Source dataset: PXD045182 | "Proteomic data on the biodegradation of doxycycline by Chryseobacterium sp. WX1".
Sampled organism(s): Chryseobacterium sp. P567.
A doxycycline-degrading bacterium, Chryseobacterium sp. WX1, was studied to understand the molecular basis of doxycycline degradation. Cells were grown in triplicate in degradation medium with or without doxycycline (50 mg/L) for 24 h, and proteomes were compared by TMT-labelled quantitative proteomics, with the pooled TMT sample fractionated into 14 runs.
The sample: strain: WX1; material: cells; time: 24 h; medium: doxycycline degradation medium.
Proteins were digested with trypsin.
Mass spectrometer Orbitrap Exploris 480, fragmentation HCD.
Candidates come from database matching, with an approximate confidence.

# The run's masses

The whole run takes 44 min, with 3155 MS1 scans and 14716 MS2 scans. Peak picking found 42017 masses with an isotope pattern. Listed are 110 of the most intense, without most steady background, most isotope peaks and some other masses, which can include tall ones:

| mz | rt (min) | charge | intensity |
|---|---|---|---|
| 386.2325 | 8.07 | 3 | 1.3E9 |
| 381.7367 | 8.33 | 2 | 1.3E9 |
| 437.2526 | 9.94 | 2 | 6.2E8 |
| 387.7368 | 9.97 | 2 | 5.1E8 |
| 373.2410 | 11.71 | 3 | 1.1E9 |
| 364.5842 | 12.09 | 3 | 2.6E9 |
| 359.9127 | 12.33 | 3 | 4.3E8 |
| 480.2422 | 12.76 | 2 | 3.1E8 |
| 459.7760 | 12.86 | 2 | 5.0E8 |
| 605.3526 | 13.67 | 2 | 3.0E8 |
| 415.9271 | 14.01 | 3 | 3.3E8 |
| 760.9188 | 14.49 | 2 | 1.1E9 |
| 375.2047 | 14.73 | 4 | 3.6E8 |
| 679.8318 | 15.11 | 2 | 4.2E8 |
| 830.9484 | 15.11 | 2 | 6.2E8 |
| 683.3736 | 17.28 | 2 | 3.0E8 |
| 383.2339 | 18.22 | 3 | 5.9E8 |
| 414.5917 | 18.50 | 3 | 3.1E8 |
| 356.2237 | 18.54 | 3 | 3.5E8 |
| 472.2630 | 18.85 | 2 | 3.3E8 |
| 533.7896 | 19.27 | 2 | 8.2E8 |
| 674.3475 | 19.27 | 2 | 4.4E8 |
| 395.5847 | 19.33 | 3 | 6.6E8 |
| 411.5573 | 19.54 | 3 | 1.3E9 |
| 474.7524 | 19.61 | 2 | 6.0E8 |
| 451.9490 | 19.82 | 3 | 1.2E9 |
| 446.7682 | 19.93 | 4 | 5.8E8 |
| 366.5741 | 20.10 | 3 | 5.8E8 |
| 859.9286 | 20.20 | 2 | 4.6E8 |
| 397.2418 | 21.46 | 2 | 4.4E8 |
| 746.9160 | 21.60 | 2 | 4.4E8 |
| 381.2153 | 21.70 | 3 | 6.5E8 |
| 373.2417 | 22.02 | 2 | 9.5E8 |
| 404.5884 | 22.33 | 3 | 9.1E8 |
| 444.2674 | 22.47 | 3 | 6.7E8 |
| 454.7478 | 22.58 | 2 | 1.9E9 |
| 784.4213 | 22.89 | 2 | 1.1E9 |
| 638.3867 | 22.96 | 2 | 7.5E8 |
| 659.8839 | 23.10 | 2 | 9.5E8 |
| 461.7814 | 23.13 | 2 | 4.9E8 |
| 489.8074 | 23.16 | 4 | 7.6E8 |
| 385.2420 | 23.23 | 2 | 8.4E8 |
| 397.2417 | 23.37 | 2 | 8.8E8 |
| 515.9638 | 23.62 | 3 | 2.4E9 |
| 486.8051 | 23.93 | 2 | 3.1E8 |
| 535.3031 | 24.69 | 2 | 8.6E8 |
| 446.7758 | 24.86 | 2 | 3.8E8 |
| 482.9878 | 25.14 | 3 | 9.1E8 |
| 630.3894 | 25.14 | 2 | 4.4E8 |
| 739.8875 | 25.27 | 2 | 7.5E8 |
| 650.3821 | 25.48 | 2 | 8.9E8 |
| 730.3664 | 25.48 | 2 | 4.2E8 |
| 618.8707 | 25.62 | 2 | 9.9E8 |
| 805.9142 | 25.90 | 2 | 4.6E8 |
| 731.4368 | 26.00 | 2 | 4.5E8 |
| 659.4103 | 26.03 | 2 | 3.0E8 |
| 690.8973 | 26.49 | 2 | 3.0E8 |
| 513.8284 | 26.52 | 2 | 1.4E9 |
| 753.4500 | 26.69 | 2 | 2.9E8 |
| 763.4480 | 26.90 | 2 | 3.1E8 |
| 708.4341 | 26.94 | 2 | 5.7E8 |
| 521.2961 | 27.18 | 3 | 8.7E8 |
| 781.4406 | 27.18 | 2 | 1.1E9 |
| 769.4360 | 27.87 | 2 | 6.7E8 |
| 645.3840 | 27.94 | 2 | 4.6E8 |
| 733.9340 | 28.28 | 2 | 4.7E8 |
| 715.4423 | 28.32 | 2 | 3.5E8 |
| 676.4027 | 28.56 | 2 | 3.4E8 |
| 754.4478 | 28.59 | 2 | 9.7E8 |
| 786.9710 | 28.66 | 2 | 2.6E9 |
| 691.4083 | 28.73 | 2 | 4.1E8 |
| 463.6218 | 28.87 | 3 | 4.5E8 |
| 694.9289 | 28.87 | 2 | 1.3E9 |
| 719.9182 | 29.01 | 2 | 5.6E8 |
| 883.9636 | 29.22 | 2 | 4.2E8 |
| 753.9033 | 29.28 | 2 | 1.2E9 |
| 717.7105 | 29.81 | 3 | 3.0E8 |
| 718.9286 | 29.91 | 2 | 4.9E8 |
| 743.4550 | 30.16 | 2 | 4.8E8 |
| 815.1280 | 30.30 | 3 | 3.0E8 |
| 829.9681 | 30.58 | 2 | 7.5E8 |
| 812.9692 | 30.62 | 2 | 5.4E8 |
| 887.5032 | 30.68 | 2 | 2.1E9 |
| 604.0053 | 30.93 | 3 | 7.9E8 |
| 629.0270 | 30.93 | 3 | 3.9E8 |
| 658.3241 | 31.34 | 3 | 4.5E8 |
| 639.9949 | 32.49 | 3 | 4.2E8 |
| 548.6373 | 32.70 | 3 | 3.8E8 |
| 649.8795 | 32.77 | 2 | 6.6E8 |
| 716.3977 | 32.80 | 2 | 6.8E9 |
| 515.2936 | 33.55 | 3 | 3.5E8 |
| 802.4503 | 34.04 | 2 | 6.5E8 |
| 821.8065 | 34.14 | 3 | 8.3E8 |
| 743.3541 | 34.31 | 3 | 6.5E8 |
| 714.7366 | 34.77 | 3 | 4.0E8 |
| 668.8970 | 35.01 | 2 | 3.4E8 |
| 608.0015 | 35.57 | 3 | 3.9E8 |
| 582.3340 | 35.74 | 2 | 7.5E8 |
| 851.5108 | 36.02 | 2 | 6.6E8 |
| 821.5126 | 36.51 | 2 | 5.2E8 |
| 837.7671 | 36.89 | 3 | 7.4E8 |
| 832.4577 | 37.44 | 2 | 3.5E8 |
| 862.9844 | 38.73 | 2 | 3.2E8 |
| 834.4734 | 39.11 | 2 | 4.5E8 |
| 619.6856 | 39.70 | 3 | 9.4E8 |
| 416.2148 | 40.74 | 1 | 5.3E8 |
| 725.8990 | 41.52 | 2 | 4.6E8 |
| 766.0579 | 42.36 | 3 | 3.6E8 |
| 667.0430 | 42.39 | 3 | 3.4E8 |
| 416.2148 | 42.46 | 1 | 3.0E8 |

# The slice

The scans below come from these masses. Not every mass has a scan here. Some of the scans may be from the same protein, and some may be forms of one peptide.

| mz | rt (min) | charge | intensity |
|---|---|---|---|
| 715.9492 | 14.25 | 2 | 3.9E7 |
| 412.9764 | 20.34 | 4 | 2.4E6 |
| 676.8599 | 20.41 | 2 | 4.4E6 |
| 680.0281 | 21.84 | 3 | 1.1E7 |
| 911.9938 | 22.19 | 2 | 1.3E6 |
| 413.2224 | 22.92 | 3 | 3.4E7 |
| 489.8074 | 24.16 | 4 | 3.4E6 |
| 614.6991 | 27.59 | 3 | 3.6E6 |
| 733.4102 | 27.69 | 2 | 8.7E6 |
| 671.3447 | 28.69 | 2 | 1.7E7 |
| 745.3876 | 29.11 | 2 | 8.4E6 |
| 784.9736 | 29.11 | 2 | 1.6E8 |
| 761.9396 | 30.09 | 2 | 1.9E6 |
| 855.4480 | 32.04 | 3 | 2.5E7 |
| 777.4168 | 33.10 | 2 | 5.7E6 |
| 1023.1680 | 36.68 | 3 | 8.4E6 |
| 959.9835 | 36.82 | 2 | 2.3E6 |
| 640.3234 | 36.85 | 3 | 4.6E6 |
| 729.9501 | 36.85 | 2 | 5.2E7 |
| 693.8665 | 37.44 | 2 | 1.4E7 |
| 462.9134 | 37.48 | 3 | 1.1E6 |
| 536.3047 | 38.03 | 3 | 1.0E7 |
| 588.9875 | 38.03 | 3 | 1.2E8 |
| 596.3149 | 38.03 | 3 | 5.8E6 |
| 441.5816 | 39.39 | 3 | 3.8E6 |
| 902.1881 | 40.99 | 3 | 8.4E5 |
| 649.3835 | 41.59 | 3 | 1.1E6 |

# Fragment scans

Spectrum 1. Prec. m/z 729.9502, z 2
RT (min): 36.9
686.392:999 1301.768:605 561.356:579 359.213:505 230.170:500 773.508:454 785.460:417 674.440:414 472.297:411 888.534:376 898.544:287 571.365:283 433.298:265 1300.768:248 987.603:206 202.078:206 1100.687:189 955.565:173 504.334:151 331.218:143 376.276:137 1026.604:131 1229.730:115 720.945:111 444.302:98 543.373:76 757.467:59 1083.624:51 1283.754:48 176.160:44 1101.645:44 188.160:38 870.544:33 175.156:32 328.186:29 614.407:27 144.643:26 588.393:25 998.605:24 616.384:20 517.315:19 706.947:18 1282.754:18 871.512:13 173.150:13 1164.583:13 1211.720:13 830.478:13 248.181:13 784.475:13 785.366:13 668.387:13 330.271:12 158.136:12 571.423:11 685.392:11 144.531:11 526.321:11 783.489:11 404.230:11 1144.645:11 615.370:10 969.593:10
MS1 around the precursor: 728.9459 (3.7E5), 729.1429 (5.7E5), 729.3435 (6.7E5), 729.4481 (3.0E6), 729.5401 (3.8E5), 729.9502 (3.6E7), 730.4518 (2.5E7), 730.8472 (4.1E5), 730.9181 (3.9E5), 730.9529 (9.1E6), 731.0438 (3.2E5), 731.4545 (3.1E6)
Candidates:
#1 [TMT6plex]-ELVDVLGAGK[TMT6plex]: 99%
From: Multifunctional fusion protein (secD, A0A411DM27, Chryseobacterium indologenes)
Annotation: 376.28: y(1); 433.30: y(2); 504.33: y(3); 561.36: y(4); 674.44: y(5); 773.51: y(6); 888.53: y(7); 987.60: y(8); 1100.69: y(9); 359.21: b(1); 472.30: b(2); 571.37: b(3); 686.39: b(4); 785.46: b(5); 898.54: b(6); 955.57: b(7); 1026.60: b(8); 1083.62: b(9); 871.51: y(7)-NH3; 969.59: y(8)-H2O; 668.39: b(4)-H2O; 331.22: a(1); 444.30: a(2); 543.37: a(3); 757.47: a(5); 870.54: a(6); 998.61: a(8); 720.95: precursor-H2O^2; 328.19: internal LVD; 230.17: tag ion

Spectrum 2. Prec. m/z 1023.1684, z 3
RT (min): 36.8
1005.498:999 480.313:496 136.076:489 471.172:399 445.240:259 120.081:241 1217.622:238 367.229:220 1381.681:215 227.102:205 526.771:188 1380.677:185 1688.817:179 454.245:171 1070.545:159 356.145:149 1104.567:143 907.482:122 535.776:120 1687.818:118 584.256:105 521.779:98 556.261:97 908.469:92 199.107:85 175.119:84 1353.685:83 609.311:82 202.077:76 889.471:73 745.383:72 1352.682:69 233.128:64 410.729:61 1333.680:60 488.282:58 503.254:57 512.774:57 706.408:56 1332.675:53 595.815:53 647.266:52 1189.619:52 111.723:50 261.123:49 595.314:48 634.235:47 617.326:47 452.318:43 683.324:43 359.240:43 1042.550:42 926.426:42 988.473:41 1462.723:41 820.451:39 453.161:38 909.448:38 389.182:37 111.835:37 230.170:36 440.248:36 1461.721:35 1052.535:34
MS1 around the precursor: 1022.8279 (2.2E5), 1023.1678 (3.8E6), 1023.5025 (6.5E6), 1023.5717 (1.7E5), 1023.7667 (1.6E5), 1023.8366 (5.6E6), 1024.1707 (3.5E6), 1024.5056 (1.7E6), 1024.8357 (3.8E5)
Candidates:
#1 [TMT6plex]-HIPEGGSYFYPEEDLVPYQEEIAR: 99%
From: Erythromycin biosynthesis protein CIII-like C-terminal domain-containing protein (EU348_06900, A0A411DKM4, Chryseobacterium indologenes)
Annotation: 175.12: y(1); 359.24: y(3); 488.28: y(4); 617.33: y(5); 745.38: y(6); 1005.50: y(8); 503.25: y(8)^2; 1104.57: y(9); 1332.68: y(11); 1461.72: y(12); 1687.82: y(14); 367.23: b(1); 480.31: b(2); 706.41: b(4); 820.45: b(6); 410.73: b(6)^2; 907.48: b(7); 454.25: b(7)^2; 1070.55: b(8); 535.78: b(8)^2; 1217.62: b(9); 609.31: b(9)^2; 1380.68: b(10); 988.47: y(8)-NH3; 889.47: b(7)-H2O; 445.24: b(7)-H2O^2; 1052.54: b(8)-H2O; 526.77: b(8)-H2O^2; 452.32: a(2); 1042.55: a(8); 1189.62: a(9); 1352.68: a(10); 199.11: internal PE-CO; 227.10: internal PE; 233.13: internal YP-CO; 261.12: internal YP; 356.15: internal PEE; 389.18: internal PYQ; 471.17: internal PEED; 584.26: internal PEEDL; 647.27: internal PYQEE; 683.32: internal PEEDLV; 120.08: imm(F); 136.08: imm(Y); 230.17: tag ion; 1333.68: y(11) iso1; 1353.69: a(10) iso1; 1381.68: b(10) iso1; 1462.72: y(12) iso1; 1688.82: y(14) iso1

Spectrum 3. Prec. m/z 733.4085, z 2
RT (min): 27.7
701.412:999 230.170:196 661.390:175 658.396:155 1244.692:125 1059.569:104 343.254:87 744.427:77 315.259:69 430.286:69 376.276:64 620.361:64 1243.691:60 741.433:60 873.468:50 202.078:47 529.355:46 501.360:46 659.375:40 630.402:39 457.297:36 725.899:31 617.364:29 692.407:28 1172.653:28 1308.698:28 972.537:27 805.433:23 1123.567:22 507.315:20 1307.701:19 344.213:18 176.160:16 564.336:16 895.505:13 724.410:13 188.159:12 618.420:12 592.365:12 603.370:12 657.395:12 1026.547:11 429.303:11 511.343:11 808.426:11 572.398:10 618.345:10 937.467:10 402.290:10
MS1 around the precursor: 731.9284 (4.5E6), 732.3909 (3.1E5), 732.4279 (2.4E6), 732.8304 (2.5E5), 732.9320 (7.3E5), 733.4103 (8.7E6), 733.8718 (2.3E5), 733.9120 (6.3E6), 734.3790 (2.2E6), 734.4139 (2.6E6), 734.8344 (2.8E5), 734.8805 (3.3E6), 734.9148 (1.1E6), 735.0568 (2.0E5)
Candidates:
#1 [TMT6plex]-ISVEM[Oxidation]PGMK[TMT6plex]: 99%
From: Multifunctional fusion protein (secD, A0A411DM27, Chryseobacterium indologenes)
Annotation: 376.28: y(1); 507.32: y(2); 564.34: y(3); 661.39: y(4); 808.43: y(5); 937.47: y(6); 1123.57: y(8); 343.25: b(1); 430.29: b(2); 529.36: b(3); 658.40: b(4); 805.43: b(5); 744.43: y(5)-CH4SO; 873.47: y(6)-CH4SO; 972.54: y(7)-CH4SO; 1059.57: y(8)-CH4SO; 511.34: b(3)-H2O; 741.43: b(5)-CH4SO; 895.51: b(7)-CH4SO; 1026.55: b(8)-CH4SO; 315.26: a(1); 402.29: a(2); 501.36: a(3); 630.40: a(4); 701.41: precursor-CH4SO^2; 724.41: precursor-H2O^2; 230.17: tag ion

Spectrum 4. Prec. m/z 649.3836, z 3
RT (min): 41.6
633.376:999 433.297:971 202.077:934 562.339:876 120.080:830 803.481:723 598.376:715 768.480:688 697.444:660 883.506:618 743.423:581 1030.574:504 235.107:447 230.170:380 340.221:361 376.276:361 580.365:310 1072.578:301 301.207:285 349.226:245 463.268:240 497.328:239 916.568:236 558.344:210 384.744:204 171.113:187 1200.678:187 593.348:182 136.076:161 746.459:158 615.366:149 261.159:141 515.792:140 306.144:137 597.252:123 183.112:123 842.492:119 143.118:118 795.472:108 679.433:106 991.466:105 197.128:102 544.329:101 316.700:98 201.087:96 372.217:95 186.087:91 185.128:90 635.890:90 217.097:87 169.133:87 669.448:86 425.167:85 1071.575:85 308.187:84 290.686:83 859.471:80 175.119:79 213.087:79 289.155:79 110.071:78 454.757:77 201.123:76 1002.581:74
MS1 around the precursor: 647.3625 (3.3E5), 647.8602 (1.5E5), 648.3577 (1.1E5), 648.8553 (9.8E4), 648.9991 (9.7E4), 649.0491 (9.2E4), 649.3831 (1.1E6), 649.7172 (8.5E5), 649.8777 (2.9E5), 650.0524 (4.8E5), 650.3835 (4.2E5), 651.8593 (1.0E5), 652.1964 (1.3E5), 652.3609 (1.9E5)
Candidates:
#1 [TMT6plex]-APVTVAN[Deamidated]FIGLAEGK[TMT6plex]: 99%
From: peptidylprolyl isomerase (EU348_21225, A0A411DUA7, Chryseobacterium indologenes)
Annotation: 376.28: y(1); 433.30: y(2); 562.34: y(3); 633.38: y(4); 746.46: y(5); 803.48: y(6); 916.57: y(7); 301.21: b(1); 497.33: b(3); 598.38: b(4); 697.44: b(5); 768.48: b(6); 883.51: b(7); 1030.57: b(8); 1200.68: b(10); 544.33: y(3)-H2O; 615.37: y(4)-H2O; 308.19: y(4)-H2O^2; 580.37: b(4)-H2O; 679.43: b(5)-H2O; 669.45: a(5); 1002.58: a(8); 143.12: internal VA-CO; 169.13: internal PV-CO; 171.11: internal VA; 183.11: internal VT-H2O; 185.13: internal LA; 197.13: internal PV; 201.09: internal AE; 201.12: internal VT; 261.16: internal FI; 120.08: imm(F); 230.17: tag ion

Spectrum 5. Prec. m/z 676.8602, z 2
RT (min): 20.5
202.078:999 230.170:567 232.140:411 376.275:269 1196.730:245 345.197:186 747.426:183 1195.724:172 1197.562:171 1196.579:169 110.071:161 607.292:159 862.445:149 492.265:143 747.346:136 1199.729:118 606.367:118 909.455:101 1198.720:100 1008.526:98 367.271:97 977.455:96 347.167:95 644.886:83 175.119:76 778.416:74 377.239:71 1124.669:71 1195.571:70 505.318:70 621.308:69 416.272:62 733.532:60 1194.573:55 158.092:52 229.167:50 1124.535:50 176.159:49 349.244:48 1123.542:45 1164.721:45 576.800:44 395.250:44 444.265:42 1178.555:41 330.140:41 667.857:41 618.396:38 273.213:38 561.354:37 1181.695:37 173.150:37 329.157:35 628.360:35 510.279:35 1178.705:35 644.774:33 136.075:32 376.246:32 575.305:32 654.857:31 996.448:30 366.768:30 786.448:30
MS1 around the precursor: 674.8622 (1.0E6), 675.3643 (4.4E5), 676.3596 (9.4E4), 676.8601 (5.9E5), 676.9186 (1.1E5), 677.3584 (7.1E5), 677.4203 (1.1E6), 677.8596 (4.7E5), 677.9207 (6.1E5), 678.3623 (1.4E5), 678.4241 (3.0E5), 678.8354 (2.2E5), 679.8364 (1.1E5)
Candidates:
#1 [TMT6plex]-DVMGDTEK[TMT6plex]: 98%
From: Erythromycin biosynthesis protein CIII-like C-terminal domain-containing protein (EU348_06900, A0A411DKM4, Chryseobacterium indologenes)
Annotation: 376.28: y(1); 505.32: y(2); 606.37: y(3); 778.42: y(5); 909.46: y(6); 1008.53: y(7); 345.20: b(1); 444.27: b(2); 575.31: b(3); 747.35: b(5); 977.46: b(7); 416.27: a(2); 667.86: precursor-H2O^2; 230.17: tag ion

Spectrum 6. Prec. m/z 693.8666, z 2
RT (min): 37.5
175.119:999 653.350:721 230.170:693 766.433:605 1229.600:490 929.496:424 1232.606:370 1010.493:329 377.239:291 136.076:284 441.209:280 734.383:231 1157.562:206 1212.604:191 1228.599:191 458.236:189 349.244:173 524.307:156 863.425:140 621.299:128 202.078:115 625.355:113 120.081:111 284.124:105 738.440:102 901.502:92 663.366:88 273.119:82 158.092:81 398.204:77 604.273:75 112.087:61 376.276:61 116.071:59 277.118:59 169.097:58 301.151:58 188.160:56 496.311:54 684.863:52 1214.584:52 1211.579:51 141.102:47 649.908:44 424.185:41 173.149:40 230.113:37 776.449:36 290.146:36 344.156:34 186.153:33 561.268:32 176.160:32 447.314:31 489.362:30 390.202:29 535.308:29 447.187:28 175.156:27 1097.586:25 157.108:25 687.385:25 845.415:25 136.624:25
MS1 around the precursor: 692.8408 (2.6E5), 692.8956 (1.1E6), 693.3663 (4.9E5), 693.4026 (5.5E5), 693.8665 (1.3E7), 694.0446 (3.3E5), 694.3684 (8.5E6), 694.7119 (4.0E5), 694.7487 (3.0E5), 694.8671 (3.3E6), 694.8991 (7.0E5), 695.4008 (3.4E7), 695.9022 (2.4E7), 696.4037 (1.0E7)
Candidates:
#1 [TMT6plex]-FFEIYPADR: 99%
From: N-acetyltransferase (EU348_21720, A0A411DTH6, Chryseobacterium indologenes)
Annotation: 175.12: y(1); 290.15: y(2); 458.24: y(4); 621.30: y(5); 734.38: y(6); 863.43: y(7); 1010.49: y(8); 377.24: b(1); 524.31: b(2); 653.35: b(3); 766.43: b(4); 929.50: b(5); 1097.59: b(7); 1212.60: b(8); 157.11: y(1)-H2O; 158.09: y(1)-NH3; 273.12: y(2)-NH3; 344.16: y(3)-NH3; 441.21: y(4)-NH3; 604.27: y(5)-NH3; 845.42: y(7)-H2O; 349.24: a(1); 496.31: a(2); 625.36: a(3); 738.44: a(4); 901.50: a(5); 684.86: precursor-H2O^2; 141.10: internal PA-CO; 169.10: internal PA; 277.12: internal FE; 284.12: internal PAD; 390.20: internal FEI; 447.19: internal YPAD; 112.09: imm(R-NH3); 120.08: imm(F); 136.08: imm(Y); 230.17: tag ion

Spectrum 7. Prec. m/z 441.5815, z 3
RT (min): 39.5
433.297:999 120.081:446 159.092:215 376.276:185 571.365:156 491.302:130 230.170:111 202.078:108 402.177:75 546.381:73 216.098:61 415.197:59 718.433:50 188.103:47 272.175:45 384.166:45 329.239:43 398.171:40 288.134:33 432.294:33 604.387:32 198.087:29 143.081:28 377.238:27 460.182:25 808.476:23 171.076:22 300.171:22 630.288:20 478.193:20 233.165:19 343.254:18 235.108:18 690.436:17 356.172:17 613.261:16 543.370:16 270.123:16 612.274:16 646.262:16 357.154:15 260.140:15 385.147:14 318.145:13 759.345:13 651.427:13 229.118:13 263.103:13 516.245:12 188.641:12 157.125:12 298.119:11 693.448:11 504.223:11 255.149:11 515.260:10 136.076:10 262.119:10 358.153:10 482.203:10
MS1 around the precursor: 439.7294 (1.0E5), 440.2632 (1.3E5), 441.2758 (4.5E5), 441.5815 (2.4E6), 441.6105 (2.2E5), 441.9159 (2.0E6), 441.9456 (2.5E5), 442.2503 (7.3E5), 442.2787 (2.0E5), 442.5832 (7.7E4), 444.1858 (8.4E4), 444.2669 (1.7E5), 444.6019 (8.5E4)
Candidates:
#1 NTWIDFIGK[TMT6plex]: 99%
From: Multifunctional fusion protein (secD, A0A411DM27, Chryseobacterium indologenes)
Annotation: 376.28: y(1); 188.64: y(1)^2; 433.30: y(2); 546.38: y(3); 693.45: y(4); 808.48: y(5); 216.10: b(2); 402.18: b(3); 515.26: b(4); 630.29: b(5); 198.09: b(2)-H2O; 384.17: b(3)-H2O; 385.15: b(3)-NH3; 612.27: b(5)-H2O; 613.26: b(5)-NH3; 759.35: b(6)-H2O; 188.10: a(2); 229.12: internal ID; 235.11: internal DF-CO; 260.14: internal TW-CO; 263.10: internal DF; 270.12: internal TW-H2O; 272.18: internal WI-CO; 288.13: internal TW; 300.17: internal WI; 415.20: internal WID; 516.25: internal TWID; 120.08: imm(F); 159.09: imm(W); 230.17: tag ion

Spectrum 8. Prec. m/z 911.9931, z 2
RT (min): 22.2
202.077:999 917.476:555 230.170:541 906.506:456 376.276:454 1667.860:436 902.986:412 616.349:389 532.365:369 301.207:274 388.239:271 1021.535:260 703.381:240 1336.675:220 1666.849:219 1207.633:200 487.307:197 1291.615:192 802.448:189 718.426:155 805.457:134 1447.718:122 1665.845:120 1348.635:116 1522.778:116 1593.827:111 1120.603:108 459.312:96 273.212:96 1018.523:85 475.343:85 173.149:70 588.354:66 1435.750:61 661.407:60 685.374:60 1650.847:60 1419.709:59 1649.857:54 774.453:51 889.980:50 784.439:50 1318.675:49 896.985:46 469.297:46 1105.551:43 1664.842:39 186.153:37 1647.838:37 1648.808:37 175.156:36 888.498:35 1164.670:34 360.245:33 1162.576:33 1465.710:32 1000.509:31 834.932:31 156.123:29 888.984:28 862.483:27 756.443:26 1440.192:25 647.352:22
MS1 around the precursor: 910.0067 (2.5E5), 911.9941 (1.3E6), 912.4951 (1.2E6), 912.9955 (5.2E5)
Candidates:
#1 [TMT6plex]-ASVESVDTSGEGVK[TMT6plex]: 99%
From: Dihydrolipoyl dehydrogenase (lpdA, A0A411DMB2, Chryseobacterium indologenes)
Annotation: 376.28: y(1); 475.34: y(2); 532.37: y(3); 661.41: y(4); 718.43: y(5); 805.46: y(6); 906.51: y(7); 1021.54: y(8); 1120.60: y(9); 1207.63: y(10); 1336.68: y(11); 1435.75: y(12); 1522.78: y(13); 301.21: b(1); 388.24: b(2); 487.31: b(3); 616.35: b(4); 703.38: b(5); 802.45: b(6); 917.48: b(7); 1018.52: b(8); 1105.55: b(9); 1162.58: b(10); 1291.62: b(11); 1348.64: b(12); 1447.72: b(13); 888.50: y(7)-H2O; 1318.68: y(11)-H2O; 469.30: b(3)-H2O; 685.37: b(5)-H2O; 784.44: b(6)-H2O; 1000.51: b(8)-H2O; 273.21: a(1); 360.25: a(2); 459.31: a(3); 588.35: a(4); 774.45: a(6); 1419.71: a(13); 902.99: precursor-H2O^2; 230.17: tag ion

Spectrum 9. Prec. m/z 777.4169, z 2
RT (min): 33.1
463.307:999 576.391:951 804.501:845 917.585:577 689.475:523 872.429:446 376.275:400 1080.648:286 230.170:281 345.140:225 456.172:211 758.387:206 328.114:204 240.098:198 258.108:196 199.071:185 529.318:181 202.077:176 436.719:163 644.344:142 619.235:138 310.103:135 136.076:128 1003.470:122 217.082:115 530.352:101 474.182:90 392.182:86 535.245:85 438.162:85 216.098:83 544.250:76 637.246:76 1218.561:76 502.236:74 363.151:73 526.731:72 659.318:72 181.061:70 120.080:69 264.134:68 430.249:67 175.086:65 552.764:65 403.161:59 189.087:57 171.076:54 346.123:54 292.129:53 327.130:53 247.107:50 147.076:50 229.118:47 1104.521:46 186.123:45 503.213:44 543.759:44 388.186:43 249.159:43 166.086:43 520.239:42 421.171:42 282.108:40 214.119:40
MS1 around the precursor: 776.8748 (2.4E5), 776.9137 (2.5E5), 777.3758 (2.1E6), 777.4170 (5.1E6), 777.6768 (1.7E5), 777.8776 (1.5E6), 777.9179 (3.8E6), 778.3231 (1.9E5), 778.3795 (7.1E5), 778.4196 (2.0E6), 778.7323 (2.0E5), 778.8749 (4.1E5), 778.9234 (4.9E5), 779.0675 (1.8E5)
Candidates:
#1 ESEQYLDIISK[TMT6plex]: 99%
From: Erythromycin biosynthesis protein CIII-like C-terminal domain-containing protein (EU348_06900, A0A411DKM4, Chryseobacterium indologenes)
Annotation: 376.28: y(1); 463.31: y(2); 576.39: y(3); 689.48: y(4); 804.50: y(5); 917.59: y(6); 1080.65: y(7); 217.08: b(2); 346.12: b(3); 474.18: b(4); 637.25: b(5); 199.07: b(2)-H2O; 328.11: b(3)-H2O; 456.17: b(4)-H2O; 619.24: b(5)-H2O; 189.09: a(2); 229.12: internal LD; 240.10: internal EQ-H2O; 258.11: internal EQ; 264.13: internal QY-CO; 292.13: internal QY; 327.13: internal SEQ-H2O; 345.14: internal SEQ; 392.18: internal YLD; 403.16: internal EQY-H2O; 421.17: internal EQY; 520.24: internal QYLD; 136.08: imm(Y); 230.17: tag ion

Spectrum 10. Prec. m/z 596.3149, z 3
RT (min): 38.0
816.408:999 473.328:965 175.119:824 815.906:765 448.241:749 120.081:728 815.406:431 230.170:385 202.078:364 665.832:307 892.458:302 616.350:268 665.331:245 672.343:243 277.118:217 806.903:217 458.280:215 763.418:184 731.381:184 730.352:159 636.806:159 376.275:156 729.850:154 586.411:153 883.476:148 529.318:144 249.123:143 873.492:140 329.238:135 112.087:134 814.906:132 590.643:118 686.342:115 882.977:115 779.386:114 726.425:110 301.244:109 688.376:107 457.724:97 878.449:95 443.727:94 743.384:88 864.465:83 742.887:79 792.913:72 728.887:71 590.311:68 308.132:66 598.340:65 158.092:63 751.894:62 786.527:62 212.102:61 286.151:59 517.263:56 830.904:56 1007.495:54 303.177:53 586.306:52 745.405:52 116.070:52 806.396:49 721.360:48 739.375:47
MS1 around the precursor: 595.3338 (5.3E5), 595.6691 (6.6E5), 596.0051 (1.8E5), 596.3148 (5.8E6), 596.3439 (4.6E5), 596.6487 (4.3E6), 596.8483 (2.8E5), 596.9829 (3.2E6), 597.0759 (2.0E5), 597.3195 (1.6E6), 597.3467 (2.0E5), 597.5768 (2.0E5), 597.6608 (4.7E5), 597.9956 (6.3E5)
Candidates:
#1 [TMT6plex]-VEASFEFPNVIQR and a sodium ion in place of a proton (+21.982 Da), position not fixed by the fragments: 90%
From: Dihydrolipoyl dehydrogenase (lpdA, A0A411DMB2, Chryseobacterium indologenes)
Annotation: 175.12: y(1); 303.18: y(2); 726.43: y(6); 873.49: y(7); 665.33: y(11)^2; 729.85: y(12)^2; 329.24: b(1); 458.28: b(2); 529.32: b(3); 616.35: b(4); 763.42: b(5); 158.09: y(1)-NH3; 286.15: y(2)-NH3; 1007.50: y(8)-NH3; 598.34: b(4)-H2O; 745.41: b(5)-H2O; 301.24: a(1); 590.31: precursor-H2O^3; 590.64: precursor-NH3^3; 112.09: imm(R-NH3); 120.08: imm(F); 230.17: tag ion; 665.83: y(11)^2 iso1; 730.35: y(12)^2 iso1

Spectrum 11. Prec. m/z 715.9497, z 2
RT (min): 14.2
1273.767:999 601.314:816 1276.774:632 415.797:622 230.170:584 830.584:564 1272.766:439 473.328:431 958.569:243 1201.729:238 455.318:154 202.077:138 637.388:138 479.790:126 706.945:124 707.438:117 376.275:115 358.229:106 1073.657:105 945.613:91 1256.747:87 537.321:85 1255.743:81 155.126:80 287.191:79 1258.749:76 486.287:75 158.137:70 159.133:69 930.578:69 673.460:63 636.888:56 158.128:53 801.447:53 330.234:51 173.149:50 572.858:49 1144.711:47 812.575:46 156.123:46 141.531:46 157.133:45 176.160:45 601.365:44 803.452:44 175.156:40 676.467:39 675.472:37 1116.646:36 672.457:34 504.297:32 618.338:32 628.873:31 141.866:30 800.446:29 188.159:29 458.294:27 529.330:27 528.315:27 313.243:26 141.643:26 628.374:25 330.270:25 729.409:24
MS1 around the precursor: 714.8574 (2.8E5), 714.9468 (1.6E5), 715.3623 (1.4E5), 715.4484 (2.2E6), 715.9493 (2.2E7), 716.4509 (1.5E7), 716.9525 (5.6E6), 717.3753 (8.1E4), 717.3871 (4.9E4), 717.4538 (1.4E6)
Candidates:
#1 [TMT6plex]-GAQDK[TMT6plex]PK[TMT6plex]: 99%
From: peptidylprolyl isomerase (EU348_21225, A0A411DUA7, Chryseobacterium indologenes)
Annotation: 376.28: y(1); 473.33: y(2); 830.58: y(3); 945.61: y(4); 1144.71: y(6); 572.86: y(6)^2; 287.19: b(1); 358.23: b(2); 486.29: b(3); 601.31: b(4); 958.57: b(5); 479.79: b(5)^2; 528.32: b(6)^2; 455.32: y(2)-H2O; 812.58: y(3)-H2O; 330.23: a(2); 458.29: a(3); 930.58: a(5); 706.95: precursor-H2O^2; 707.44: precursor-NH3^2; 230.17: tag ion

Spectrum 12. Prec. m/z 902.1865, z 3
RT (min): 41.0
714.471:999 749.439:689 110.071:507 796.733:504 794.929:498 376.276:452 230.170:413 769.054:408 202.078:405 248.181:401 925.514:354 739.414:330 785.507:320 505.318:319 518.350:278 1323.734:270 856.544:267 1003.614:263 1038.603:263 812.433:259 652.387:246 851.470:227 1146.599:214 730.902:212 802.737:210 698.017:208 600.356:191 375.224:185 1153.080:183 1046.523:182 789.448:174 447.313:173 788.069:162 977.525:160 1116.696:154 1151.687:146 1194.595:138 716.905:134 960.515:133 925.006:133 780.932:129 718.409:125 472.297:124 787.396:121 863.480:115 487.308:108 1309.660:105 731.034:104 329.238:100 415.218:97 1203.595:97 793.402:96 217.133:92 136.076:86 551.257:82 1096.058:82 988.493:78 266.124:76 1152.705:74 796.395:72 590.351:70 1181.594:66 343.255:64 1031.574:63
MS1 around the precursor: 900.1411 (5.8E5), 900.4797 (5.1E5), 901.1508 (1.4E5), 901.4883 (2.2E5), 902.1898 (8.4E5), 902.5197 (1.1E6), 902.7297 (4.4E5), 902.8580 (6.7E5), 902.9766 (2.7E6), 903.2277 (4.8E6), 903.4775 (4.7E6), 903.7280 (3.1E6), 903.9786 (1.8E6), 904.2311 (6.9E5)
Candidates: no reliable match

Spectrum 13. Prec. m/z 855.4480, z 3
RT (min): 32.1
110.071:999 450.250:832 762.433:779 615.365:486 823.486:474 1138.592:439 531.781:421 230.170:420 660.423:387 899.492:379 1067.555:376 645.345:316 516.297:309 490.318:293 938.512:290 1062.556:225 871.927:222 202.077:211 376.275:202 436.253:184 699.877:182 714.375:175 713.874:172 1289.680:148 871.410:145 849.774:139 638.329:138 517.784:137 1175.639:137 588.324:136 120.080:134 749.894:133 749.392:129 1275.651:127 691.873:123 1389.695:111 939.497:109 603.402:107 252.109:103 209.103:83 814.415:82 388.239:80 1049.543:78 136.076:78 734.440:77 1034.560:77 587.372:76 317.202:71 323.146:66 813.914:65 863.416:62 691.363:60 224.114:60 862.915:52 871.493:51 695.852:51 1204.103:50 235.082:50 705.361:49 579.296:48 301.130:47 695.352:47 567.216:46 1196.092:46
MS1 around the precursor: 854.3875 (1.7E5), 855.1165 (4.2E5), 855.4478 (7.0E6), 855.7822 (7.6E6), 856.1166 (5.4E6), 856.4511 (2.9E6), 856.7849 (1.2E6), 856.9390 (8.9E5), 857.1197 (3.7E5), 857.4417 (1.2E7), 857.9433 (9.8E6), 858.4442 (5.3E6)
Candidates:
#1 [TMT6plex]-SAQVFHYINHAEDYGLNK[TMT6plex]: 99%
From: Dihydrolipoyl dehydrogenase (lpdA, A0A411DMB2, Chryseobacterium indologenes)
Annotation: 376.28: y(1); 490.32: y(2); 603.40: y(3); 660.42: y(4); 823.49: y(5); 938.51: y(6); 1067.56: y(7); 1138.59: y(8); 1275.65: y(9); 638.33: y(9)^2; 1389.70: y(10); 695.35: y(10)^2; 317.20: b(1); 388.24: b(2); 516.30: b(3); 615.37: b(4); 762.43: b(5); 899.49: b(6); 450.25: b(6)^2; 1062.56: b(7); 531.78: b(7)^2; 1175.64: b(8); 588.32: b(8)^2; 1289.68: b(9); 645.35: b(9)^2; 713.87: b(10)^2; 749.39: b(11)^2; 813.91: b(12)^2; 1049.54: y(7)-H2O; 705.36: b(10)-NH3^2; 862.92: b(13)-NH3^2; 587.37: a(4); 734.44: a(5); 871.49: a(6); 1034.56: a(7); 849.77: precursor-NH3^3; 209.10: internal HA; 224.11: internal NH-CO; 252.11: internal NH; 301.13: internal HY; 323.15: internal NHA; 110.07: imm(H); 120.08: imm(F); 136.08: imm(Y); 230.17: tag ion; 695.85: y(10)^2 iso1; 714.38: b(10)^2 iso1; 749.89: b(11)^2 iso1; 814.42: b(12)^2 iso1; 863.42: b(13)-NH3^2 iso1

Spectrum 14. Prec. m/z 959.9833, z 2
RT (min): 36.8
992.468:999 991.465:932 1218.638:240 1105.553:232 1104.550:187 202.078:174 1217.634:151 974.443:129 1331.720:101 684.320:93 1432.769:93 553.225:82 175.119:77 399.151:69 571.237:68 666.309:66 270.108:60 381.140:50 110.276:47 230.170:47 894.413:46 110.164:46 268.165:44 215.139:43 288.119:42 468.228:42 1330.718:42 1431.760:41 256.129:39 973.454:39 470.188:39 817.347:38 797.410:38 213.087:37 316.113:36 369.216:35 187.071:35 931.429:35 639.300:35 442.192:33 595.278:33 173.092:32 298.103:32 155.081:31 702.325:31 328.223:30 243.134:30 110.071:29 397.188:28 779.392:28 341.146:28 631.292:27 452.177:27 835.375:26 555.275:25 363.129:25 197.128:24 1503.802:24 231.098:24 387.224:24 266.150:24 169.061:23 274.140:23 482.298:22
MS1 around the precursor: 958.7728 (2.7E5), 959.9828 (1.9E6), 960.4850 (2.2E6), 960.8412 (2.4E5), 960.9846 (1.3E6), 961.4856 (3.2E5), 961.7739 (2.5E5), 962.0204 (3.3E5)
Candidates:
#1 EGETATLLIPPAMAYGER: 99%
From: peptidylprolyl isomerase (EU348_21225, A0A411DUA7, Chryseobacterium indologenes)
Annotation: 175.12: y(1); 595.28: y(5); 894.41: y(8); 991.47: y(9); 1104.55: y(10); 1217.63: y(11); 1330.72: y(12); 1431.76: y(13); 187.07: b(2); 316.11: b(3); 702.33: b(7); 973.45: y(9)-H2O; 974.44: y(9)-NH3; 169.06: b(2)-H2O; 298.10: b(3)-H2O; 399.15: b(4)-H2O; 470.19: b(5)-H2O; 571.24: b(6)-H2O; 684.32: b(7)-H2O; 797.41: b(8)-H2O; 288.12: a(3); 155.08: internal TA-H2O; 173.09: internal TA; 197.13: internal TL-H2O; 213.09: internal ET-H2O; 215.14: internal TL; 231.10: internal ET; 256.13: internal TAT-H2O; 266.15: internal PPA; 274.14: internal TAT; 328.22: internal TLL; 387.22: internal TATL; 397.19: internal PPAM; 468.23: internal PPAMA; 631.29: internal PPAMAY; 992.47: y(9) iso1; 1105.55: y(10) iso1

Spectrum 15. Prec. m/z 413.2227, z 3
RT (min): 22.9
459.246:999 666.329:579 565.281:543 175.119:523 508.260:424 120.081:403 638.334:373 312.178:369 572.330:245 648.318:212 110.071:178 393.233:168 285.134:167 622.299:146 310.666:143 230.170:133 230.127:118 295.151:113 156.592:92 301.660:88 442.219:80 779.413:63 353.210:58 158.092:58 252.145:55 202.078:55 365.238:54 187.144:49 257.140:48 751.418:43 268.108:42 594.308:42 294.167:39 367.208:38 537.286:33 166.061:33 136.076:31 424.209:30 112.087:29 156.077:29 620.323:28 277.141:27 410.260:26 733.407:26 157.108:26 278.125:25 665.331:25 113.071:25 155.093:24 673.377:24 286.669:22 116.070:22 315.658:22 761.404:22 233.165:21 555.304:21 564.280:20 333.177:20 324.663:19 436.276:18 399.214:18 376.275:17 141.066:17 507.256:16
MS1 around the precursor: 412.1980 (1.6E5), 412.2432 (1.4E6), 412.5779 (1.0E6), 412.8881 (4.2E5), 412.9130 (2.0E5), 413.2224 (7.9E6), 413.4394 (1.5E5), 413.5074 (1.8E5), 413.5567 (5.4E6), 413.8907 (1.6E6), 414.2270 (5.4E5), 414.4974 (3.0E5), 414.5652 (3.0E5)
Candidates:
#1 [TMT6plex]-YDGTIFHR: 99%
From: peptidylprolyl isomerase (EU348_21225, A0A411DUA7, Chryseobacterium indologenes)
Annotation: 175.12: y(1); 312.18: y(2); 156.59: y(2)^2; 459.25: y(3); 230.13: y(3)^2; 572.33: y(4); 286.67: y(4)^2; 673.38: y(5); 393.23: b(1); 508.26: b(2); 565.28: b(3); 666.33: b(4); 779.41: b(5); 157.11: y(1)-H2O; 158.09: y(1)-NH3; 294.17: y(2)-H2O; 295.15: y(2)-NH3; 442.22: y(3)-NH3; 555.30: y(4)-NH3; 648.32: b(4)-H2O; 761.40: b(5)-H2O; 365.24: a(1); 537.29: a(3); 638.33: a(4); 751.42: a(5); 257.14: internal FH-CO; 285.13: internal FH; 110.07: imm(H); 112.09: imm(R-NH3); 120.08: imm(F); 136.08: imm(Y); 230.17: tag ion

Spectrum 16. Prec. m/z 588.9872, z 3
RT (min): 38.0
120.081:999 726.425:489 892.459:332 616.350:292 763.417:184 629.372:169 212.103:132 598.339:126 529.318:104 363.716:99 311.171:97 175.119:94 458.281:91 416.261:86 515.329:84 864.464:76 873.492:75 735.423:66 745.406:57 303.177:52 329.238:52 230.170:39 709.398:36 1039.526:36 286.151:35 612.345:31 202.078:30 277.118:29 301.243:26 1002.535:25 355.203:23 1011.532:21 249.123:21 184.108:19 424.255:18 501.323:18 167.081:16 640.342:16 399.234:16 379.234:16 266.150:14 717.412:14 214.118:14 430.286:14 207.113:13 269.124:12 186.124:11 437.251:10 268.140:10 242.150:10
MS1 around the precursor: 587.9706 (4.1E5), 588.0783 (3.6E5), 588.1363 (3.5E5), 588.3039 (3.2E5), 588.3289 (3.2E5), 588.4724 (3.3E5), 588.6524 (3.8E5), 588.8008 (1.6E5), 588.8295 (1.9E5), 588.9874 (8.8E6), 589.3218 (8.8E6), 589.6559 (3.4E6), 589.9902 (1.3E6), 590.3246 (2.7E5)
Against scan 10, this peptide measures about 21.98 Da lighter. Recurring here: that scan's b(2), b(3), b(4), b(5), y(1), y(2), y(6) and y(7).
Candidates:
#1 [TMT6plex]-VEASFEFPNVIQR: 99%
From: Dihydrolipoyl dehydrogenase (lpdA, A0A411DMB2, Chryseobacterium indologenes)
Annotation: 175.12: y(1); 303.18: y(2); 416.26: y(3); 515.33: y(4); 629.37: y(5); 726.43: y(6); 363.72: y(6)^2; 873.49: y(7); 437.25: y(7)^2; 1002.54: y(8); 329.24: b(1); 458.28: b(2); 529.32: b(3); 616.35: b(4); 763.42: b(5); 892.46: b(6); 1039.53: b(7); 286.15: y(2)-NH3; 399.23: y(3)-NH3; 612.35: y(5)-NH3; 709.40: y(6)-NH3; 355.20: y(6)-NH3^2; 598.34: b(4)-H2O; 745.41: b(5)-H2O; 301.24: a(1); 430.29: a(2); 501.32: a(3); 735.42: a(5); 864.46: a(6); 1011.53: a(7); 184.11: internal PN-CO; 186.12: internal NV-CO; 212.10: internal PN; 214.12: internal NV; 242.15: internal IQ; 249.12: internal FE-CO; 277.12: internal FE; 311.17: internal PNV; 424.26: internal PNVI; 120.08: imm(F); 230.17: tag ion

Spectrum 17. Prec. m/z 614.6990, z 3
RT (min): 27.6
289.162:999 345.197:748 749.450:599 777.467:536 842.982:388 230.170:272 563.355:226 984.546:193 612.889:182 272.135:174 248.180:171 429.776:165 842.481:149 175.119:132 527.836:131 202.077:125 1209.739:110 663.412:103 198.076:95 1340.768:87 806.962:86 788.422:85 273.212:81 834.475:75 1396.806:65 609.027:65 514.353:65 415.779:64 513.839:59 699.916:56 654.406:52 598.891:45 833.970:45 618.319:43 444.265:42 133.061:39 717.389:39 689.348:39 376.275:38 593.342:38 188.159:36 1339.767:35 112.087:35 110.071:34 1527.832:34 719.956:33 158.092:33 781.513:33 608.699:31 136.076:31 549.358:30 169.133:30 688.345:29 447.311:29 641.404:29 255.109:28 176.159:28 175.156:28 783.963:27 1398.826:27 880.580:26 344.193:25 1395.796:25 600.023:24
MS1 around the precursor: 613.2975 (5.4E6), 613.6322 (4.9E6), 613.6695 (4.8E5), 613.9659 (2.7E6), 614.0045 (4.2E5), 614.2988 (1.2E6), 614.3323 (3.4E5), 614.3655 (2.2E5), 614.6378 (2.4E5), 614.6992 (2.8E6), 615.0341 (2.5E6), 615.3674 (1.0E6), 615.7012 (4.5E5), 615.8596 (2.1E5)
Candidates:
#1 [TMT6plex]-N[Deamidated]VGK[TMT6plex]PVAVTLDNR: 99%
From: Multifunctional fusion protein (secD, A0A411DM27, Chryseobacterium indologenes)
Annotation: 175.12: y(1); 289.16: y(2); 618.32: y(5); 717.39: y(6); 788.42: y(7); 984.55: y(9); 1398.83: y(11); 699.92: y(11)^2; 749.45: y(12)^2; 345.20: b(1); 444.27: b(2); 429.78: b(4)^2; 527.84: b(6)^2; 563.36: b(7)^2; 612.89: b(8)^2; 663.41: b(9)^2; 719.96: b(10)^2; 777.47: b(11)^2; 158.09: y(1)-NH3; 272.14: y(2)-NH3; 654.41: b(9)-H2O^2; 608.70: precursor-H2O^3; 609.03: precursor-NH3^3; 514.35: internal VGK[TMT6plex]; 112.09: imm(R-NH3); 230.17: tag ion

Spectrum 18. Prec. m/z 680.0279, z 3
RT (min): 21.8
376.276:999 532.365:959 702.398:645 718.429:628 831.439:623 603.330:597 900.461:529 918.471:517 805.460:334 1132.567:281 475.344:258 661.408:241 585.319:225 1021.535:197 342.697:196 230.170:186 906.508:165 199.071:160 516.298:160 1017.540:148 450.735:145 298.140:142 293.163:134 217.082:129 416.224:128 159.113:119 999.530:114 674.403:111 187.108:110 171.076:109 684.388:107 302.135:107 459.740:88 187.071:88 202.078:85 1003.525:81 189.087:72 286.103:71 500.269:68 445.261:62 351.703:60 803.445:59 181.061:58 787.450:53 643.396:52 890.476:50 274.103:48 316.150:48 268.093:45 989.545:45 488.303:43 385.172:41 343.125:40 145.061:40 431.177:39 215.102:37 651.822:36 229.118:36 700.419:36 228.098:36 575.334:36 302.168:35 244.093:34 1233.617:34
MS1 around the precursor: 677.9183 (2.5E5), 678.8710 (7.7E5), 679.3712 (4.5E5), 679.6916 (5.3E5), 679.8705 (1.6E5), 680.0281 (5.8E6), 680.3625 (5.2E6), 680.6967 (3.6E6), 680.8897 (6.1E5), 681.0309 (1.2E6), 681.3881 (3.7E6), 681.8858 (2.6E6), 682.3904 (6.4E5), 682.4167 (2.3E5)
Relative to scan 8, the neutral mass is about 215.09 Da heavier. Recurring here: that scan's y(1), y(2), y(3), y(4), y(5), y(6), y(7) and y(8). Shifted by that mass: that scan's b(1) to 516.30 (b(3) here), b(2) to 603.33 (b(4) here), b(3) to 702.40 (b(5) here), b(4) to 831.44 (b(6) here), b(5) to 918.47 (b(7) here).
Candidates:
#1 [TMT6plex]-TNASVESVDTSGEGVK[TMT6plex]: 99%
From: Dihydrolipoyl dehydrogenase (lpdA, A0A411DMB2, Chryseobacterium indologenes)
Annotation: 376.28: y(1); 475.34: y(2); 532.37: y(3); 661.41: y(4); 718.43: y(5); 805.46: y(6); 906.51: y(7); 1021.54: y(8); 445.26: b(2); 516.30: b(3); 603.33: b(4); 702.40: b(5); 831.44: b(6); 918.47: b(7); 1017.54: b(8); 1132.57: b(9); 1233.62: b(10); 643.40: y(4)-H2O; 700.42: y(5)-H2O; 787.45: y(6)-H2O; 1003.53: y(8)-H2O; 585.32: b(4)-H2O; 684.39: b(5)-H2O; 900.46: b(7)-H2O; 999.53: b(8)-H2O; 488.30: a(3); 575.33: a(4); 674.40: a(5); 803.45: a(6); 890.48: a(7); 989.55: a(8); 145.06: internal SG; 159.11: internal SV-CO; 171.08: internal TS-H2O; 187.07: internal GE; 187.11: internal SV; 189.09: internal TS; 199.07: internal ES-H2O; 215.10: internal VD; 217.08: internal ES; 229.12: internal VE; 244.09: internal GEG; 274.10: internal SGE; 298.14: internal SVE-H2O; 302.14: internal SVD; 316.15: internal SVE; 431.18: internal ESVD; 230.17: tag ion

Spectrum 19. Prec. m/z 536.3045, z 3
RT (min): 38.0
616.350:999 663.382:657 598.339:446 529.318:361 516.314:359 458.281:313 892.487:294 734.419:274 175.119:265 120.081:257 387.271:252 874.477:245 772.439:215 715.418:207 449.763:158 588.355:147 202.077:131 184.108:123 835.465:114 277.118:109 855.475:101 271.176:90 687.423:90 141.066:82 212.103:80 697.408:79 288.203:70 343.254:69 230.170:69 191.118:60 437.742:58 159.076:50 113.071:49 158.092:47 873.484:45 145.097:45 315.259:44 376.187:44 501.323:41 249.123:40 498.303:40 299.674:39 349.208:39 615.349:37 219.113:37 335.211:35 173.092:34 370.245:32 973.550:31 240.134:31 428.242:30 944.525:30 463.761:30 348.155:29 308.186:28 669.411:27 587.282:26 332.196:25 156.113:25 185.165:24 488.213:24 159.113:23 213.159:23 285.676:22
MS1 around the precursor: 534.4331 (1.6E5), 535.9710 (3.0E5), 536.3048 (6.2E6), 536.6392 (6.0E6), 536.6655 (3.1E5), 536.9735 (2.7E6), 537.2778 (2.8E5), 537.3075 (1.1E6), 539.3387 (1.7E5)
Candidates:
#1 [TMT6plex]-IDASVGTAFEVIR: 99%
From: Multifunctional fusion protein (secD, A0A411DM27, Chryseobacterium indologenes)
Annotation: 175.12: y(1); 288.20: y(2); 387.27: y(3); 516.31: y(4); 663.38: y(5); 332.20: y(5)^2; 734.42: y(6); 835.47: y(7); 892.49: y(8); 343.25: b(1); 458.28: b(2); 529.32: b(3); 616.35: b(4); 715.42: b(5); 772.44: b(6); 873.48: b(7); 944.53: b(8); 158.09: y(1)-NH3; 271.18: y(2)-NH3; 370.25: y(3)-NH3; 498.30: y(4)-H2O; 874.48: y(8)-H2O; 437.74: y(8)-H2O^2; 973.55: y(9)-H2O; 598.34: b(4)-H2O; 697.41: b(5)-H2O; 855.48: b(7)-H2O; 315.26: a(1); 501.32: a(3); 588.36: a(4); 687.42: a(5); 141.07: internal AS-H2O; 145.10: internal TA-CO; 159.08: internal AS; 173.09: internal TA; 185.17: internal VI-CO; 191.12: internal AF-CO; 213.16: internal VI; 219.11: internal AF; 249.12: internal FE-CO; 277.12: internal FE; 348.16: internal AFE; 376.19: internal FEV; 120.08: imm(F); 230.17: tag ion

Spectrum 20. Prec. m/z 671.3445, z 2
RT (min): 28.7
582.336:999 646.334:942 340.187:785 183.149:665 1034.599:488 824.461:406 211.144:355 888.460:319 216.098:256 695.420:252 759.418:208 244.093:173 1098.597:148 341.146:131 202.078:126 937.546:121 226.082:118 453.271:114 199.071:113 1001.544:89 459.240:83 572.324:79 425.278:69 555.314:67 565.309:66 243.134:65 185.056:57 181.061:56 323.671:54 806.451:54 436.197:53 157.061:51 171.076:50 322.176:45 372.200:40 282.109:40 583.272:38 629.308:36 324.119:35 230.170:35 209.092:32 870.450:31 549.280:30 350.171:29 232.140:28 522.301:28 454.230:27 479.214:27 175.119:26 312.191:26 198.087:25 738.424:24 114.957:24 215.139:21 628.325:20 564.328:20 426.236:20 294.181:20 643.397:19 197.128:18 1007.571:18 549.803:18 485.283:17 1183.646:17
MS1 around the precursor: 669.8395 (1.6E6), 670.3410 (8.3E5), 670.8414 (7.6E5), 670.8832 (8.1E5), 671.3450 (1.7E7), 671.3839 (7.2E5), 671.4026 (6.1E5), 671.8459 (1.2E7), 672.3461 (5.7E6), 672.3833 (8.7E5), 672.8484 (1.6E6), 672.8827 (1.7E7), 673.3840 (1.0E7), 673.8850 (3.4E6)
Candidates:
#1 NEPIEIPIGM[Oxidation]GR: 99%
From: peptidylprolyl isomerase (EU348_21225, A0A411DUA7, Chryseobacterium indologenes)
Annotation: 175.12: y(1); 232.14: y(2); 436.20: y(4); 549.28: y(5); 646.33: y(6); 323.67: y(6)^2; 759.42: y(7); 888.46: y(8); 1001.54: y(9); 1098.60: y(10); 549.80: y(10)^2; 244.09: b(2); 341.15: b(3); 454.23: b(4); 583.27: b(5); 372.20: y(4)-CH4SO; 485.28: y(5)-CH4SO; 582.34: y(6)-CH4SO; 629.31: y(6)-NH3; 695.42: y(7)-CH4SO; 824.46: y(8)-CH4SO; 870.45: y(8)-H2O; 937.55: y(9)-CH4SO; 1034.60: y(10)-CH4SO; 226.08: b(2)-H2O; 324.12: b(3)-NH3; 216.10: a(2); 426.24: a(4); 322.18: internal EPI-H2O; 340.19: internal EPI; 453.27: internal PIEI

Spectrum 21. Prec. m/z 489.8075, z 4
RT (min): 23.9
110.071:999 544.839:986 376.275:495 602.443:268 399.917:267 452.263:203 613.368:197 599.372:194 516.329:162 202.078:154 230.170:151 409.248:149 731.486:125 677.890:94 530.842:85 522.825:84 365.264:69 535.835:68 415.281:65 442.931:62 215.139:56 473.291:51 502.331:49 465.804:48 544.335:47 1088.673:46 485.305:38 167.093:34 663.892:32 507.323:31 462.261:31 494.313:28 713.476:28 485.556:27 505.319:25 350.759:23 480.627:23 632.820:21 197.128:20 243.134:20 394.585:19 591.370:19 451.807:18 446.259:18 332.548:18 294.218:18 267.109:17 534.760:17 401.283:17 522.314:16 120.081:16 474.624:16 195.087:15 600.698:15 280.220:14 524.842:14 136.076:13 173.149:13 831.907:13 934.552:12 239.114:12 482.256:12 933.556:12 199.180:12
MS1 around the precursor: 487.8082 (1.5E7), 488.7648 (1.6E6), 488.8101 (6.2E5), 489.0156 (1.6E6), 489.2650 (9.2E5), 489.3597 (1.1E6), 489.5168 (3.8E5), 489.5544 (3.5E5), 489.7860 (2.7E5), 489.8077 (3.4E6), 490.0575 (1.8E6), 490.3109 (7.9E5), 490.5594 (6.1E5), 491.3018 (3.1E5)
Candidates:
#1 [TMT6plex]-K[TMT6plex]LETTGHEIIK[TMT6plex]: 99%
From: Dihydrolipoyl dehydrogenase (lpdA, A0A411DMB2, Chryseobacterium indologenes)
Annotation: 376.28: y(1); 602.44: y(3); 731.49: y(4); 294.22: b(1)^2; 350.76: b(2)^2; 415.28: b(3)^2; 465.80: b(4)^2; 516.33: b(5)^2; 1088.67: b(6); 544.84: b(6)^2; 613.37: b(7)^2; 409.25: b(7)^3; 677.89: b(8)^2; 452.26: b(8)^3; 713.48: y(4)-H2O; 507.32: b(5)-H2O^2; 535.84: b(6)-H2O^2; 485.31: precursor-H2O^4; 485.56: precursor-NH3^4; 167.09: internal GH-CO; 195.09: internal GH; 215.14: internal LE-CO; 239.11: internal HE-CO; 243.13: internal LE; 267.11: internal HE; 110.07: imm(H); 230.17: tag ion

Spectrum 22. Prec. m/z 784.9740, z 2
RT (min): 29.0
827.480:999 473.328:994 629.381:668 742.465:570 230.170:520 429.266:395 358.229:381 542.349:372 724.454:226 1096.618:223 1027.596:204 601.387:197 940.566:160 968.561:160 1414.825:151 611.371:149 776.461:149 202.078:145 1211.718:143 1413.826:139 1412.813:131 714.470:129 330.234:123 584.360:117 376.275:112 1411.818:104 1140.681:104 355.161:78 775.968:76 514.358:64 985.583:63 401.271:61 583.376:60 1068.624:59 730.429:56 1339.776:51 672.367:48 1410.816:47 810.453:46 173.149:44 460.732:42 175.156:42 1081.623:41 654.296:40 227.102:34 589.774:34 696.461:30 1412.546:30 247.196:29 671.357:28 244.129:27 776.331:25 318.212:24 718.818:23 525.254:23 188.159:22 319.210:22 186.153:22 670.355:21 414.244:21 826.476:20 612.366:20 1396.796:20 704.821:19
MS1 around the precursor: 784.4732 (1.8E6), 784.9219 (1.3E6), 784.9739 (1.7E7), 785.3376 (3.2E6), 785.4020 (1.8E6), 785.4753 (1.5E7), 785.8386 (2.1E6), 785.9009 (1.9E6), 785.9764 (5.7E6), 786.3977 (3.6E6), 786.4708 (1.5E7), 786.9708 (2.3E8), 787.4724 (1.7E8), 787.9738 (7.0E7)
Candidates:
#1 [TMT6plex]-QALSLPEQPK[TMT6plex]: 99%
From: Dihydrolipoyl dehydrogenase (lpdA, A0A411DMB2, Chryseobacterium indologenes)
Annotation: 376.28: y(1); 473.33: y(2); 601.39: y(3); 730.43: y(4); 827.48: y(5); 414.24: y(5)^2; 940.57: y(6); 1027.60: y(7); 1140.68: y(8); 1211.72: y(9); 358.23: b(1); 429.27: b(2); 542.35: b(3); 629.38: b(4); 742.47: b(5); 968.56: b(7); 1096.62: b(8); 583.38: y(3)-H2O; 584.36: y(3)-NH3; 810.45: y(5)-NH3; 611.37: b(4)-H2O; 724.45: b(5)-H2O; 330.23: a(1); 401.27: a(2); 514.36: a(3); 714.47: a(5); 1068.62: a(8); 775.97: precursor-H2O^2; 776.46: precursor-NH3^2; 227.10: internal PE; 355.16: internal PEQ; 230.17: tag ion

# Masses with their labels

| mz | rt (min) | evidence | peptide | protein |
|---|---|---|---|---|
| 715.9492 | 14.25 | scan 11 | [TMT6plex]-GAQDK[TMT6plex]PK[TMT6plex] | peptidylprolyl isomerase (A0A411DUA7) |
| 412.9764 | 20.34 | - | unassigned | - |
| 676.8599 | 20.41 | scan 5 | [TMT6plex]-DVMGDTEK[TMT6plex] | Erythromycin biosynthesis protein CIII-like C-terminal domain-containing protein (A0A411DKM4) |
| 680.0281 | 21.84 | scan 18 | [TMT6plex]-TNASVESVDTSGEGVK[TMT6plex] | lpdA |
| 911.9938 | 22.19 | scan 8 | [TMT6plex]-ASVESVDTSGEGVK[TMT6plex] | lpdA |
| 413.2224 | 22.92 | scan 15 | [TMT6plex]-YDGTIFHR | peptidylprolyl isomerase (A0A411DUA7) |
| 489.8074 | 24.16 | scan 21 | [TMT6plex]-K[TMT6plex]LETTGHEIIK[TMT6plex] | lpdA |
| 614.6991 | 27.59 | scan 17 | [TMT6plex]-N[Deamidated]VGK[TMT6plex]PVAVTLDNR | secD |
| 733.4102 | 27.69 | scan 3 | [TMT6plex]-ISVEM[Oxidation]PGMK[TMT6plex] | secD |
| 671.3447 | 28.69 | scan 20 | NEPIEIPIGM[Oxidation]GR | peptidylprolyl isomerase (A0A411DUA7) |
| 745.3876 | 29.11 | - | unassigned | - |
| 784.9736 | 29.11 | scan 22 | [TMT6plex]-QALSLPEQPK[TMT6plex] | lpdA |
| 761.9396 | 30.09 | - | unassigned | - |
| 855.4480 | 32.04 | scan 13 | [TMT6plex]-SAQVFHYINHAEDYGLNK[TMT6plex] | lpdA |
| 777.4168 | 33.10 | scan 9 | ESEQYLDIISK[TMT6plex] | Erythromycin biosynthesis protein CIII-like C-terminal domain-containing protein (A0A411DKM4) |
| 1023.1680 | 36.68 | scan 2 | [TMT6plex]-HIPEGGSYFYPEEDLVPYQEEIAR | Erythromycin biosynthesis protein CIII-like C-terminal domain-containing protein (A0A411DKM4) |
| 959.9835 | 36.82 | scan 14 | EGETATLLIPPAMAYGER | peptidylprolyl isomerase (A0A411DUA7) |
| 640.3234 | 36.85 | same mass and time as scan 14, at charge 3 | EGETATLLIPPAMAYGER | peptidylprolyl isomerase (A0A411DUA7) |
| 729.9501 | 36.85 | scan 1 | [TMT6plex]-ELVDVLGAGK[TMT6plex] | secD |
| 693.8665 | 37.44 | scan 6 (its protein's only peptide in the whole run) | [TMT6plex]-FFEIYPADR | N-acetyltransferase (A0A411DTH6) (rests on one peptide) |
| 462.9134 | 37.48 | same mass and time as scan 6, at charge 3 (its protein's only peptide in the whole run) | [TMT6plex]-FFEIYPADR | N-acetyltransferase (A0A411DTH6) (rests on one peptide) |
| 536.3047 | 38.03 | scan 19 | [TMT6plex]-IDASVGTAFEVIR | secD |
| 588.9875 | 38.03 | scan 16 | [TMT6plex]-VEASFEFPNVIQR | lpdA |
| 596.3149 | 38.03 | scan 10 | [TMT6plex]-VEASFEFPNVIQR with a sodium ion in place of a proton (+21.982 Da) (unlocalised) | lpdA |
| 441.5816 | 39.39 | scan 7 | NTWIDFIGK[TMT6plex] | secD |
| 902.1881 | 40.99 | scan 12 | unassigned | - |
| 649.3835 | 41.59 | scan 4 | [TMT6plex]-APVTVAN[Deamidated]FIGLAEGK[TMT6plex] | peptidylprolyl isomerase (A0A411DUA7) |

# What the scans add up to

- Scans 1, 3, 7, 17 and 19: 5 peptides of Multifunctional fusion protein (secD, A0A411DM27, Chryseobacterium indologenes). These scans cover residues 179-191, 213-221, 387-399, 428-437 and 632-640 of its 969 residues.
- Scans 2, 5 and 9: 3 peptides of Erythromycin biosynthesis protein CIII-like C-terminal domain-containing protein (EU348_06900, A0A411DKM4, Chryseobacterium indologenes). These scans cover residues 65-75, 444-467 and 544-551 of its 800 residues.
- Scans 4, 11, 14, 15 and 20: 5 peptides of peptidylprolyl isomerase (EU348_21225, A0A411DUA7, Chryseobacterium indologenes). These scans cover residues 44-58, 71-78, 167-173, 290-301 and 315-332 of its 354 residues.
- Scans 8, 10, 13, 16, 18, 21 and 22: 6 peptides of Dihydrolipoyl dehydrogenase (lpdA, A0A411DMB2, Chryseobacterium indologenes). These scans cover residues 54-84, 163-172, 231-246 and 426-436 of its 462 residues.